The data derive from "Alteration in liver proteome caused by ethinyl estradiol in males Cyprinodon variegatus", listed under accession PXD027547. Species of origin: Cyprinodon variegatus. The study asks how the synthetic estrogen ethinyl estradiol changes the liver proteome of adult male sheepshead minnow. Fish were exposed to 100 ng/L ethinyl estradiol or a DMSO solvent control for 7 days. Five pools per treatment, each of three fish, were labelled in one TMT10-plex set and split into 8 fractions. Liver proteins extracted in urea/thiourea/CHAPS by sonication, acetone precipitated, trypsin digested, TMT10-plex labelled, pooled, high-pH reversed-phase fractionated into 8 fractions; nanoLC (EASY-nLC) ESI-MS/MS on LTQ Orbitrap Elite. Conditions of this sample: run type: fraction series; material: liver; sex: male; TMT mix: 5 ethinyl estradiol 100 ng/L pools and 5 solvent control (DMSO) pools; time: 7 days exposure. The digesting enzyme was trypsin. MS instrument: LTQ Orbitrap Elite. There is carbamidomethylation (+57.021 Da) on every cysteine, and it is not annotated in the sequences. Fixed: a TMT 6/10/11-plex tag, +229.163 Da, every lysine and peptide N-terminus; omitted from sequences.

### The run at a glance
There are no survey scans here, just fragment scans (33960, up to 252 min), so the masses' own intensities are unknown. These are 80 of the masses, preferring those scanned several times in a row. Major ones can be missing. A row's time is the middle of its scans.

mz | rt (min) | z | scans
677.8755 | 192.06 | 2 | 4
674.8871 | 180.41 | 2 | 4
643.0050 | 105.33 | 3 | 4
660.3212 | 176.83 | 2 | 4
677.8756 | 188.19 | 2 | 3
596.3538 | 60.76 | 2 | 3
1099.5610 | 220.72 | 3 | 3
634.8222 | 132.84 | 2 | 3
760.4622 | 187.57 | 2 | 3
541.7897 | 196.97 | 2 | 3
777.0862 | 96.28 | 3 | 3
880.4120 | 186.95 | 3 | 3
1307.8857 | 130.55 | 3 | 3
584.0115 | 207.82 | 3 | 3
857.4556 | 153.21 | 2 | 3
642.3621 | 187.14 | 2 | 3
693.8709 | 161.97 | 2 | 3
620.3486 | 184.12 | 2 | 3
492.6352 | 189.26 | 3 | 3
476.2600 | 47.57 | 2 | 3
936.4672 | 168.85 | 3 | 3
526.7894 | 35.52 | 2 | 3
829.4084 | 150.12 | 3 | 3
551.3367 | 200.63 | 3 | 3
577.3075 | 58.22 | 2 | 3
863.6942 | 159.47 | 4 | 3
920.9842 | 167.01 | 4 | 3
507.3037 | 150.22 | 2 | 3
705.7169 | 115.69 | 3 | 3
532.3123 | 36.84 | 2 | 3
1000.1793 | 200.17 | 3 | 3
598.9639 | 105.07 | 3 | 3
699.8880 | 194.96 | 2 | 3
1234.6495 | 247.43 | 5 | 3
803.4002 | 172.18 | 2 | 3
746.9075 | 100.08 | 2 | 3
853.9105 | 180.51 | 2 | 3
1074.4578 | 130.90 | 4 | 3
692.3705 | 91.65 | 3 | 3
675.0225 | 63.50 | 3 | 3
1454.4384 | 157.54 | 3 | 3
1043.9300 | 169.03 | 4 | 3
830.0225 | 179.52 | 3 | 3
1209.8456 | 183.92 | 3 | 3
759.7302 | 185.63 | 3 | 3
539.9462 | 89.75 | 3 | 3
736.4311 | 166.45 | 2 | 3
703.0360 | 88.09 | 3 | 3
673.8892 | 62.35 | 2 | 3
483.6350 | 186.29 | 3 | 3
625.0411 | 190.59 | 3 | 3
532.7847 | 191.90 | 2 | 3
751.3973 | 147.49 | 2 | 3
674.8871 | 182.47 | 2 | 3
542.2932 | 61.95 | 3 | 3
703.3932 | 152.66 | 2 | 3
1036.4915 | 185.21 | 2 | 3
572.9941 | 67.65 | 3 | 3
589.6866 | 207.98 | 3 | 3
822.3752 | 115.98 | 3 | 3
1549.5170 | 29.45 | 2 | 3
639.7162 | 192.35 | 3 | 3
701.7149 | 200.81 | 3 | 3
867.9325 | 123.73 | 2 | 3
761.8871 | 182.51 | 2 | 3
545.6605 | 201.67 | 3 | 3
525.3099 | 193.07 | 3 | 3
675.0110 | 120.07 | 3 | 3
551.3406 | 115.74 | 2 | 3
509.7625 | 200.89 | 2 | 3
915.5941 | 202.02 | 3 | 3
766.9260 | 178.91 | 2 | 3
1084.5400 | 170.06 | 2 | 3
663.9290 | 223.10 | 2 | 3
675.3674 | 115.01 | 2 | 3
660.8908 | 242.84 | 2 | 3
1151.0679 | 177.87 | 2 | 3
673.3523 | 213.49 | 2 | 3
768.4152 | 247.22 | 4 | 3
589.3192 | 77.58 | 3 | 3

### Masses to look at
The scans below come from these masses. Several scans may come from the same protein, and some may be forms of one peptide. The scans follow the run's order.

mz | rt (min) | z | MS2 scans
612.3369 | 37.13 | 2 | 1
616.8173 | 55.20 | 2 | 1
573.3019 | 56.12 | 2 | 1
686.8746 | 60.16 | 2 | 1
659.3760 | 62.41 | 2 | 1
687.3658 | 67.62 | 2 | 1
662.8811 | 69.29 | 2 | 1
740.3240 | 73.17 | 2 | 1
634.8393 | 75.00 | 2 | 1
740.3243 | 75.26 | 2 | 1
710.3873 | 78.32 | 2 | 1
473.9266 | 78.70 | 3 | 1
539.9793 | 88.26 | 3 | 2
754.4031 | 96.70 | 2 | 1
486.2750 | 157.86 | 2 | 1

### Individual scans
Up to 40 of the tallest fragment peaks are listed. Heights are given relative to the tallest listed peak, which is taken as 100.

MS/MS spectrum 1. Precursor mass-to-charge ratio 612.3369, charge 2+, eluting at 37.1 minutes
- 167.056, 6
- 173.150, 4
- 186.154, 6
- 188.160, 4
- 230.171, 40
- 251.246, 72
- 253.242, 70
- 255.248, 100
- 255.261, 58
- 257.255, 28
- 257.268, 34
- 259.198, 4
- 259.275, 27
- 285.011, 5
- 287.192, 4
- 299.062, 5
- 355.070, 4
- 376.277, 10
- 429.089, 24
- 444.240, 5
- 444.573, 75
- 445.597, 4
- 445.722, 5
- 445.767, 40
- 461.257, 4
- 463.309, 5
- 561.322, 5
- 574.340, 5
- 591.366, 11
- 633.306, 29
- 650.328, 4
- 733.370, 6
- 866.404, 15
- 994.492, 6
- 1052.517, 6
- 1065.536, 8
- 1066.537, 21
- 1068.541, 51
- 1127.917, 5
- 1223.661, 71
Peptide: GSSGDQSK
How sure: 80%
Alternatives: none
Protein: AHNAK nucleoprotein (A0A3Q2G4Z9), if the peptide is right
Identified fragments: tag ion = 230.17, a1 = 259.20, b1 = 287.19, y1 = 376.28, b3 = 461.26, y2 = 463.31, y3-NH3 = 574.34, y3 = 591.37, b5 = 633.31, precursor = 1223.66

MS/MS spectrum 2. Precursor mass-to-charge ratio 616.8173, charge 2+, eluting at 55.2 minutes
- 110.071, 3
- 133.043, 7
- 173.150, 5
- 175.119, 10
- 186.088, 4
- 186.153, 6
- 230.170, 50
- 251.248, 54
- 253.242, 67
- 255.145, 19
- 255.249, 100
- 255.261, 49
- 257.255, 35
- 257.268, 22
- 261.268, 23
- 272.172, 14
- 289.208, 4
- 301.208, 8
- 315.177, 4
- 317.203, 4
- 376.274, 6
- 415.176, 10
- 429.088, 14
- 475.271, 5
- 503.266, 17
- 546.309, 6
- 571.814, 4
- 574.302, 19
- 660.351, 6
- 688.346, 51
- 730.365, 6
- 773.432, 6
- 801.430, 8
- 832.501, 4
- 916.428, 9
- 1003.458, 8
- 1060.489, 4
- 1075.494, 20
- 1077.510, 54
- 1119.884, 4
Peptide: SGEANLCPR
How sure: 99%
Alternatives: none
Protein: Cysteine-rich protein 2 (A0A3Q2FRL2)
Identified fragments: immonium C(cam) = 133.04, y1 = 175.12, tag ion = 230.17, y2-NH3 = 255.15, y2 = 272.17, a1 = 289.21, b1 = 317.20, y3-NH3 = 415.18, a3 = 475.27, b3 = 503.27, a4 = 546.31, b4 = 574.30, a5 = 660.35, b5 = 688.35, y6 = 730.37, a6 = 773.43, b6 = 801.43, y8 = 916.43

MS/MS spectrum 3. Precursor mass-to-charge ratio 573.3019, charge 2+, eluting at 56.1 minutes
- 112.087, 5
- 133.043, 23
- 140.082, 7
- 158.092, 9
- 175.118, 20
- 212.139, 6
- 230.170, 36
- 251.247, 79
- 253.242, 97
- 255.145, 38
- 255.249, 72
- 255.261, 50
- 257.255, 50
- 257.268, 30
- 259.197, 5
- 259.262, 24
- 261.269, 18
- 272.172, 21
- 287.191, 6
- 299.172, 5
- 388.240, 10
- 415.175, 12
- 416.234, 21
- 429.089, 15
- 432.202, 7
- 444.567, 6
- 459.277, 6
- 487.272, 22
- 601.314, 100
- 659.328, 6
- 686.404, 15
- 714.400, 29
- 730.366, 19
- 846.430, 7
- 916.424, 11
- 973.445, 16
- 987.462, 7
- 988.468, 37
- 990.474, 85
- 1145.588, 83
Relative to scan 2, the neutral mass is about 87.03 Da lighter. Shared peaks include scan 2's y1, y2 and y6. Shifted by that mass: scan 2's b3 to 416.23 (b2 here), b4 to 487.27 (b3 here), b5 to 601.31 (b4 here), b6 to 714.40 (b5 here).
Peptide: GEANLCPR
How sure: 99%
Alternatives: none
Protein: Cysteine-rich protein 2 (A0A3Q2FRL2)
Identified fragments: immonium R-NH3 = 112.09, immonium C(cam) = 133.04, y1-NH3 = 158.09, y1 = 175.12, tag ion = 230.17, y2-NH3 = 255.15, a1 = 259.20, y2 = 272.17, b1 = 287.19, internal ANL = 299.17, a2 = 388.24, y3-NH3 = 415.18, b2 = 416.23, y3 = 432.20, a3 = 459.28, b3 = 487.27, b4 = 601.31, y5 = 659.33, a5 = 686.40, b5 = 714.40, y6 = 730.37, precursor = 1145.59

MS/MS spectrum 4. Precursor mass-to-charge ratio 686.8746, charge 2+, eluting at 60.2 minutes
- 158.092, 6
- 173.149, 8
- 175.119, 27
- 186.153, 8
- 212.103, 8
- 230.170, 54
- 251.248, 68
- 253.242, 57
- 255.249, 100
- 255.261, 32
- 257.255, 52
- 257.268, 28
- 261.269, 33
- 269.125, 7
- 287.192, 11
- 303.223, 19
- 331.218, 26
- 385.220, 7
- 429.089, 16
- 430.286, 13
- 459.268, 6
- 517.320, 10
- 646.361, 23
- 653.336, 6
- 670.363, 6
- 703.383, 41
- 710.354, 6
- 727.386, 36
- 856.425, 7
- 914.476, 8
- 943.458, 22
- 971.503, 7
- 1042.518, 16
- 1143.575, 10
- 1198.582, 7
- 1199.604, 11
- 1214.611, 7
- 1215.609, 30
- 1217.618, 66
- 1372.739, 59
Peptide: TVSEGPNGNLR
How sure: 99%
Alternatives: none
Protein: Saccharopine dehydrogenase-like oxidoreductase (A0A3Q2GFU3)
Identified fragments: y1-NH3 = 158.09, y1 = 175.12, tag ion = 230.17, internal GPN = 269.13, a1 = 303.22, b1 = 331.22, y3-NH3 = 385.22, b2 = 430.29, y4 = 459.27, b3 = 517.32, b4 = 646.36, y6-NH3 = 653.34, y6 = 670.36, b5 = 703.38, y7-NH3 = 710.35, y7 = 727.39, y8 = 856.43, b7 = 914.48, y9 = 943.46, b8 = 971.50, y10 = 1042.52, precursor = 1372.74

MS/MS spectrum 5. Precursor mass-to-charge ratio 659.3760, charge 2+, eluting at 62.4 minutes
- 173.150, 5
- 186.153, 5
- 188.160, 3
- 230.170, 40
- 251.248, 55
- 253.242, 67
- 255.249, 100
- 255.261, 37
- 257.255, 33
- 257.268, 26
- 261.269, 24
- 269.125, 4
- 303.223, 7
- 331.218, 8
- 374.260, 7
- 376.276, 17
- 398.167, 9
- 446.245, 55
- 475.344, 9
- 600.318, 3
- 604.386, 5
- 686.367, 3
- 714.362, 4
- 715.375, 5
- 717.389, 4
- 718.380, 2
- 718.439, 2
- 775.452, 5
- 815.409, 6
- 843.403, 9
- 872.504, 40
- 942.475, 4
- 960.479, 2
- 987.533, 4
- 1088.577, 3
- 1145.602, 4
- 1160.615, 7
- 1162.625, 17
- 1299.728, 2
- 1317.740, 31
Peptide: TDPGNEVK
How sure: 99%
Alternatives: none
Protein: Enoyl-CoA delta isomerase 2 (A0A3Q2DEZ3)
Identified fragments: tag ion = 230.17, internal PGN = 269.13, a1 = 303.22, b1 = 331.22, y1 = 376.28, internal PGNE = 398.17, b2 = 446.25, y2 = 475.34, b4 = 600.32, y3 = 604.39, a5 = 686.37, b5 = 714.36, y5 = 775.45, a6 = 815.41, b6 = 843.40, y6 = 872.50, b7 = 942.48, y7 = 987.53, precursor = 1317.74

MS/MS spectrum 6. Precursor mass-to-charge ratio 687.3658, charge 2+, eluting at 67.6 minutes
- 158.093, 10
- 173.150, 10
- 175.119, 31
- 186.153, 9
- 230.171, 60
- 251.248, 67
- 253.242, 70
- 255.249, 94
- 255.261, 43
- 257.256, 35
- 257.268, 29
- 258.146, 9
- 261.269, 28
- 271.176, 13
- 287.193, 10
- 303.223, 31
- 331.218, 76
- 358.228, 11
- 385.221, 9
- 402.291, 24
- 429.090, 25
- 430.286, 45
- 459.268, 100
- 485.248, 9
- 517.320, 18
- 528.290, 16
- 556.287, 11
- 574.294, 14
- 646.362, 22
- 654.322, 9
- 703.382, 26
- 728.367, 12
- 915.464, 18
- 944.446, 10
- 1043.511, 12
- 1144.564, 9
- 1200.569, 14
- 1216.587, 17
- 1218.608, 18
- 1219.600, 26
Against scan 4, this peptide measures about 0.98 Da heavier. Recurring here: that scan's b1, b2, b3, b4, b5, y1 and y4. Moved by the same mass: scan 4's b7 to 915.46, y7 to 728.37, y9 to 944.45, y10 to 1043.51.
Peptide: TVSEGPN[+0.9840]GNLR
How sure: 99%
Alternatives: none
Protein: Saccharopine dehydrogenase-like oxidoreductase (A0A3Q2GFU3)
Identified fragments: y1-NH3 = 158.09, y1 = 175.12, tag ion = 230.17, y2-NH3 = 271.18, a1 = 303.22, b1 = 331.22, y3-NH3 = 385.22, a2 = 402.29, b2 = 430.29, y4 = 459.27, b3 = 517.32, y5 = 574.29, b4 = 646.36, y6-NH3 = 654.32, b5 = 703.38, y7 = 728.37, b7 = 915.46, y9 = 944.45, y10 = 1043.51

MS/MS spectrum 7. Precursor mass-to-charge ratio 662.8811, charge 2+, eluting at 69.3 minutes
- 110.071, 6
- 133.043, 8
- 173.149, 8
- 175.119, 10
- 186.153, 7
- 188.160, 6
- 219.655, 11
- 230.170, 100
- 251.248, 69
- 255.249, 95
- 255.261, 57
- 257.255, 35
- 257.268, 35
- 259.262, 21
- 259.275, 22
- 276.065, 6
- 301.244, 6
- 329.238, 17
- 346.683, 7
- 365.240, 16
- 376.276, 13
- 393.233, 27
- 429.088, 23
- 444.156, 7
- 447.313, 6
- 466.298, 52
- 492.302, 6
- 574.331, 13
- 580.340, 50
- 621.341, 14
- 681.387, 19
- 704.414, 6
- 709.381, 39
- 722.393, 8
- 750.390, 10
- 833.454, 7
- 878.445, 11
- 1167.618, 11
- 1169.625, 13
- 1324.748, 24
Peptide: YVEEQAK
How sure: 90%
Alternatives: none
Protein: F-BAR domain only protein 2 (A0A3Q2C691)
Identified fragments: tag ion = 230.17, a1 = 365.24, y1 = 376.28, b1 = 393.23, y2 = 447.31, b2 = 492.30, b3 = 621.34, y4 = 704.41, a4 = 722.39, b4 = 750.39, y5 = 833.45, b5 = 878.45, precursor = 1324.75

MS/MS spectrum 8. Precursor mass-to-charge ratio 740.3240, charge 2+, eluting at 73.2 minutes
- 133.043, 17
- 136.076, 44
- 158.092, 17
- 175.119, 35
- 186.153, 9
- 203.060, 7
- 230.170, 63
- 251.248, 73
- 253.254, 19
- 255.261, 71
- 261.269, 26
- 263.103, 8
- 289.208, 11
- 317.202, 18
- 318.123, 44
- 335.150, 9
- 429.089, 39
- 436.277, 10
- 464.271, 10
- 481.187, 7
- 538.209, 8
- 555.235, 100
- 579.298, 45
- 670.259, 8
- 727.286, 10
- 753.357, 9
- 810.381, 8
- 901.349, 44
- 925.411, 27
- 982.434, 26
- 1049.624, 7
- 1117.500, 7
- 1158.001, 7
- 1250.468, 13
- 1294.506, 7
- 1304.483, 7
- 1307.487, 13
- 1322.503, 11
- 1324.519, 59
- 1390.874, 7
Peptide: SFDSSGN[+0.9840]GYCR
How sure: 99%
Alternatives: none
Protein: Fatty acid synthase (A0A3Q2DYF7)
Identified fragments: immonium C(cam) = 133.04, immonium Y = 136.08, y1-NH3 = 158.09, y1 = 175.12, tag ion = 230.17, internal FD = 263.10, a1 = 289.21, b1 = 317.20, y2-NH3 = 318.12, y2 = 335.15, a2 = 436.28, b2 = 464.27, y3-NH3 = 481.19, y4-NH3 = 538.21, y4 = 555.24, b3 = 579.30, y5 = 670.26, y6 = 727.29, b5 = 753.36, b6 = 810.38, y8 = 901.35, b7 = 925.41, b8 = 982.43

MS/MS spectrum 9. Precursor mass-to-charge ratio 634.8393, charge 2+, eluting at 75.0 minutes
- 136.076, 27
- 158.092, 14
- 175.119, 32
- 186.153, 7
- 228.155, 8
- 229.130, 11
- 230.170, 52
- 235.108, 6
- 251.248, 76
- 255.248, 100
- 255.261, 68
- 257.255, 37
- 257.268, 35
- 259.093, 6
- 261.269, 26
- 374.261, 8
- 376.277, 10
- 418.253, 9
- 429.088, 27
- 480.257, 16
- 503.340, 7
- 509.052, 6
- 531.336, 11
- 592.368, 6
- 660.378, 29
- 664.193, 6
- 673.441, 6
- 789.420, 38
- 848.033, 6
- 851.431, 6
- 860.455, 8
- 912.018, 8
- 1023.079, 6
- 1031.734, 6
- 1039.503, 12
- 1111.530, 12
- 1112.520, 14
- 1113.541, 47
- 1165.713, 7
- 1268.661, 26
Peptide: STIEEAYAR
How sure: 99%
Alternatives: none
Protein: F-BAR domain only protein 2 (A0A3Q2C691)
Identified fragments: immonium Y = 136.08, y1-NH3 = 158.09, y1 = 175.12, y2-NH3 = 229.13, tag ion = 230.17, b2 = 418.25, y4 = 480.26, a3 = 503.34, b3 = 531.34, b4 = 660.38, b5 = 789.42, y7 = 851.43, b6 = 860.46

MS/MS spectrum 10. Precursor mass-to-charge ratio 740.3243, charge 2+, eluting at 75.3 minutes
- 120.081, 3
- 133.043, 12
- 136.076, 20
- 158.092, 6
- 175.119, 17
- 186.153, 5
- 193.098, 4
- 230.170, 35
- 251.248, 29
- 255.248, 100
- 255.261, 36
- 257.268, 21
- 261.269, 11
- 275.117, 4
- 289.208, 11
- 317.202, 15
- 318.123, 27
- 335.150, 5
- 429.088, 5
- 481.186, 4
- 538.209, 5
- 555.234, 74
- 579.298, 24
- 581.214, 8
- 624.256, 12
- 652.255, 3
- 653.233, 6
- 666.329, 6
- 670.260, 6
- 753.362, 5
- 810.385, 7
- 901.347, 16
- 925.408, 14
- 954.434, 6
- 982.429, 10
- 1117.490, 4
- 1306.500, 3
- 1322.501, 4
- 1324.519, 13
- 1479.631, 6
The same precursor as scan 8, but 2 min later. Recurring here: scan 8's b6, b7, b8, y1, y2, y4, y5 and y8.
Peptide: SFDSSGN[+0.9840]GYCR
How sure: 99%
Alternatives: none
Protein: Fatty acid synthase (A0A3Q2DYF7)
Identified fragments: immonium F = 120.08, immonium C(cam) = 133.04, immonium Y = 136.08, y1-NH3 = 158.09, y1 = 175.12, tag ion = 230.17, a1 = 289.21, b1 = 317.20, y2-NH3 = 318.12, y2 = 335.15, y3-NH3 = 481.19, y4-NH3 = 538.21, y4 = 555.23, b3 = 579.30, y5-NH3 = 653.23, b4 = 666.33, y5 = 670.26, b5 = 753.36, b6 = 810.39, y8 = 901.35, b7 = 925.41, a8 = 954.43, b8 = 982.43, precursor = 1479.63

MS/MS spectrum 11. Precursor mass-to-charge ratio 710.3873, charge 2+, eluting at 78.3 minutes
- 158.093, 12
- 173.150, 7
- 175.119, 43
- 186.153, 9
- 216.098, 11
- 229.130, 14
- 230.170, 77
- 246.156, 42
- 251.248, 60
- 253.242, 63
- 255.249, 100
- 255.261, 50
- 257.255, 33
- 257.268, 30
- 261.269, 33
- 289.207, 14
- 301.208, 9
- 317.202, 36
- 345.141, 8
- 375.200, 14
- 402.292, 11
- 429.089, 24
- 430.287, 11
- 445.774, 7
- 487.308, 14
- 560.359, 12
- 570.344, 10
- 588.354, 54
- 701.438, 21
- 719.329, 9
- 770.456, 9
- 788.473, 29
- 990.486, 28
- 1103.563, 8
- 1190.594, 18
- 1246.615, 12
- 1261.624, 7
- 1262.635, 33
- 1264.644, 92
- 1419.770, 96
Peptide: SLGTISQEEAR
How sure: 99%
Alternatives: none
Protein: Enoyl-CoA delta isomerase 2 (A0A3Q2DEZ3)
Identified fragments: y1-NH3 = 158.09, y1 = 175.12, y2-NH3 = 229.13, tag ion = 230.17, y2 = 246.16, a1 = 289.21, b1 = 317.20, internal SQE = 345.14, y3 = 375.20, a2 = 402.29, b2 = 430.29, b3 = 487.31, a4 = 560.36, b4-H2O = 570.34, b4 = 588.35, b5 = 701.44, y6 = 719.33, b6-H2O = 770.46, b6 = 788.47, y9 = 990.49, y10 = 1103.56, precursor = 1419.77

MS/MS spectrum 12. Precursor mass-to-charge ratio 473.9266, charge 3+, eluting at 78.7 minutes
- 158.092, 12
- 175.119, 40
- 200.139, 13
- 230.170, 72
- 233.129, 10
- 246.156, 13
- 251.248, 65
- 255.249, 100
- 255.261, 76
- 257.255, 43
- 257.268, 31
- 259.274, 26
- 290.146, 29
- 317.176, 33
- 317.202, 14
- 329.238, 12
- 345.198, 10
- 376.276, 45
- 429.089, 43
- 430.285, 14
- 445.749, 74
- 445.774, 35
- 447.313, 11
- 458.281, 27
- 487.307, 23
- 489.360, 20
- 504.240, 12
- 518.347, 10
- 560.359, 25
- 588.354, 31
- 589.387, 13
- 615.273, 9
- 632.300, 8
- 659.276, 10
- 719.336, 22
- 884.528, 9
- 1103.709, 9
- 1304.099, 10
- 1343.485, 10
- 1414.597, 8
The same neutral mass as scan 11, in a different charge state and at about the same time. Shared peaks include scan 11's b1, b2, b3, b4, y1, y2 and y6.
Peptide: SLGTISQEEAR
How sure: 99%
Alternatives: none
Protein: Enoyl-CoA delta isomerase 2 (A0A3Q2DEZ3)
Identified fragments: y1-NH3 = 158.09, y1 = 175.12, tag ion = 230.17, y2 = 246.16, b1 = 317.20, b2 = 430.29, b3 = 487.31, y4 = 504.24, a4 = 560.36, b4 = 588.35, y5-NH3 = 615.27, y5 = 632.30, y6 = 719.34

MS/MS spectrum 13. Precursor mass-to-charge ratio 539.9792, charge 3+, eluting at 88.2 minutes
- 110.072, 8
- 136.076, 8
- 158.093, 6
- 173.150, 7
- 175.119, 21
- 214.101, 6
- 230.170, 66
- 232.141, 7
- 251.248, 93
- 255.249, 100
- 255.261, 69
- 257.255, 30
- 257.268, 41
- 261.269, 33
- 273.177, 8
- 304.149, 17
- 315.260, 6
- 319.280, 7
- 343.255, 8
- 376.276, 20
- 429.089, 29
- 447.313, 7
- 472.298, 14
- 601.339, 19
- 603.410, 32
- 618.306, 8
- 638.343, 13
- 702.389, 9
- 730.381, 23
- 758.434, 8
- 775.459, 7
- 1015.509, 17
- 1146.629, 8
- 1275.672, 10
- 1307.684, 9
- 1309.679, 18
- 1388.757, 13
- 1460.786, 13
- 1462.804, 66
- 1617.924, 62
Peptide: IEEELGDKAR
How sure: 99%
Alternatives: none
Protein: phosphopyruvate hydratase (A0A3Q2CIT6)
Identified fragments: y1-NH3 = 158.09, y1 = 175.12, tag ion = 230.17, a1 = 315.26, b1 = 343.26, b2 = 472.30, b3 = 601.34, y3 = 603.41, y9++ = 638.34, a4 = 702.39, b4 = 730.38, y5-NH3 = 758.43, y5 = 775.46, b7 = 1015.51, y8 = 1146.63, y9 = 1275.67, precursor = 1617.92

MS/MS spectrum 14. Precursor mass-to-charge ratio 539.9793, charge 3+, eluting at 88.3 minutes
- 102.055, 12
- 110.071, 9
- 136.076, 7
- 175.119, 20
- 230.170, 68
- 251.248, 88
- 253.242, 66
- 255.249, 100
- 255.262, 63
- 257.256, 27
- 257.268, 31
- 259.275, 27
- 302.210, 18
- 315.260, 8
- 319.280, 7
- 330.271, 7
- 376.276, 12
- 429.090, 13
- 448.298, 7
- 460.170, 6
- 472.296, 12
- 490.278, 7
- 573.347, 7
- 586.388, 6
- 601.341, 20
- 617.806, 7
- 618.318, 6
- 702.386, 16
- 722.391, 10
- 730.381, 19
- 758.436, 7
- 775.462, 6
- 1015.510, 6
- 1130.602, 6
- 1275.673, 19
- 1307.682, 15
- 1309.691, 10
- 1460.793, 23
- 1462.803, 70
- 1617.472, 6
Same precursor as scan 13 and at about the same time. Recurring here: that scan's b2, b3, b4, b7, y1, y5 and y9.
Peptide: IEEELGDKAR
How sure: 99%
Alternatives: none
Protein: phosphopyruvate hydratase (A0A3Q2CIT6)
Identified fragments: immonium E = 102.06, y1 = 175.12, tag ion = 230.17, y3++ = 302.21, a1 = 315.26, b2 = 472.30, a3 = 573.35, y3-NH3 = 586.39, b3 = 601.34, a4 = 702.39, b4 = 730.38, y5-NH3 = 758.44, y5 = 775.46, b7 = 1015.51, y9 = 1275.67

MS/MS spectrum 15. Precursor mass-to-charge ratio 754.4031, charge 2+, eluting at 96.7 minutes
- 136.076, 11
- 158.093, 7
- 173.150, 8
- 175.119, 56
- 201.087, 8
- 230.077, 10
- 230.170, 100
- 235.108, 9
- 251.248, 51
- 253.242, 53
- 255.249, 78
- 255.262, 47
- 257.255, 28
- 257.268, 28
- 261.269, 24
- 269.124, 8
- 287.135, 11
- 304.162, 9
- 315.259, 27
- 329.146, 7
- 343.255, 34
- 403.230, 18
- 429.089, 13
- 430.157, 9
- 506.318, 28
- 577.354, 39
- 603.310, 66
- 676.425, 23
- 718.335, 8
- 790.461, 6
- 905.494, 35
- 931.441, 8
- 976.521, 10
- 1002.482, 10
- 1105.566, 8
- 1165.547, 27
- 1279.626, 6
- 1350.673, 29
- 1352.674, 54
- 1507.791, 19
Peptide: LYAVNDAEVER
How sure: 99%
Alternatives: none
Protein: Enoyl-CoA delta isomerase 2 (A0A3Q2DEZ3)
Identified fragments: immonium Y = 136.08, y1-NH3 = 158.09, y1 = 175.12, internal AE = 201.09, internal ND = 230.08, tag ion = 230.17, internal YA = 235.11, y2-NH3 = 287.14, y2 = 304.16, a1 = 315.26, internal VND = 329.15, b1 = 343.26, y3 = 403.23, internal NDAE = 430.16, b2 = 506.32, b3 = 577.35, y5 = 603.31, b4 = 676.43, y6 = 718.34, b5 = 790.46, b6 = 905.49, y8 = 931.44, b7 = 976.52, y9 = 1002.48, b8 = 1105.57, y10 = 1165.55, precursor = 1507.79

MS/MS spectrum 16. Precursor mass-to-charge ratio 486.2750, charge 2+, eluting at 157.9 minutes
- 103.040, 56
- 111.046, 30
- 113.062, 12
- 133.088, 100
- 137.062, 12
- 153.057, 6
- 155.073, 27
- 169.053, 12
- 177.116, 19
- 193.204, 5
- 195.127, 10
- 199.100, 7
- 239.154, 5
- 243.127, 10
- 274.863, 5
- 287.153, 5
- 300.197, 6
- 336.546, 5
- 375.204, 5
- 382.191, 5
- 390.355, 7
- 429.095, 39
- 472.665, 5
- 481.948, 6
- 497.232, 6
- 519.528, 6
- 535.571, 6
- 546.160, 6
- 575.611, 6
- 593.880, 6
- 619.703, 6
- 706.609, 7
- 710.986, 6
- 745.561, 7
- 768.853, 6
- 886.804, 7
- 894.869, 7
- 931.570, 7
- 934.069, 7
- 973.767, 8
Peptide: no peptide assigned

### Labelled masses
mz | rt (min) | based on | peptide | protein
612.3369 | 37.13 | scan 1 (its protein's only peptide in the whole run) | GSSGDQSK (uncertain) | AHNAK nucleoprotein (A0A3Q2G4Z9), if the peptide is right (rests on one peptide)
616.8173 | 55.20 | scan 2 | SGEANLCPR | Cysteine-rich protein 2 (A0A3Q2FRL2)
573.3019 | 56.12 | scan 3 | GEANLCPR | Cysteine-rich protein 2 (A0A3Q2FRL2)
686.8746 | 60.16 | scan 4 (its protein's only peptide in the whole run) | TVSEGPNGNLR | Saccharopine dehydrogenase-like oxidoreductase (A0A3Q2GFU3) (rests on one peptide)
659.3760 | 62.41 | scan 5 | TDPGNEVK | Enoyl-CoA delta isomerase 2 (A0A3Q2DEZ3)
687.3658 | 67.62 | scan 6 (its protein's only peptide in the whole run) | TVSEGPN[+0.9840]GNLR | Saccharopine dehydrogenase-like oxidoreductase (A0A3Q2GFU3) (rests on one peptide)
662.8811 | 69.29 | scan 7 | YVEEQAK | F-BAR domain only protein 2 (A0A3Q2C691)
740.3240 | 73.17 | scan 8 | SFDSSGN[+0.9840]GYCR | Fatty acid synthase (A0A3Q2DYF7)
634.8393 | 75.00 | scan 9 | STIEEAYAR | F-BAR domain only protein 2 (A0A3Q2C691)
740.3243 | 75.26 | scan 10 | SFDSSGN[+0.9840]GYCR | Fatty acid synthase (A0A3Q2DYF7)
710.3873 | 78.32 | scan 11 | SLGTISQEEAR | Enoyl-CoA delta isomerase 2 (A0A3Q2DEZ3)
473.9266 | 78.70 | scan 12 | SLGTISQEEAR | Enoyl-CoA delta isomerase 2 (A0A3Q2DEZ3)
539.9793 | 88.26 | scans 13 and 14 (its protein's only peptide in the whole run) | IEEELGDKAR | phosphopyruvate hydratase (A0A3Q2CIT6) (rests on one peptide)
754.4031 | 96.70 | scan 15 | LYAVNDAEVER | Enoyl-CoA delta isomerase 2 (A0A3Q2DEZ3)
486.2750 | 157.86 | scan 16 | unlabelled | -

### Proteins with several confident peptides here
- Scans 2 and 3: 2 peptides of Cysteine-rich protein 2 (A0A3Q2FRL2). These scans cover residues 117-125 of its 205 residues.
- Scans 5, 11, 12 and 15: 3 peptides of Enoyl-CoA delta isomerase 2 (A0A3Q2DEZ3). These scans cover residues 57-64, 100-110 and 363-373 of its 397 residues.
- Scans 7 and 9: 2 peptides of F-BAR domain only protein 2 (A0A3Q2C691). These scans cover residues 43-51 and 104-110 of its 1079 residues.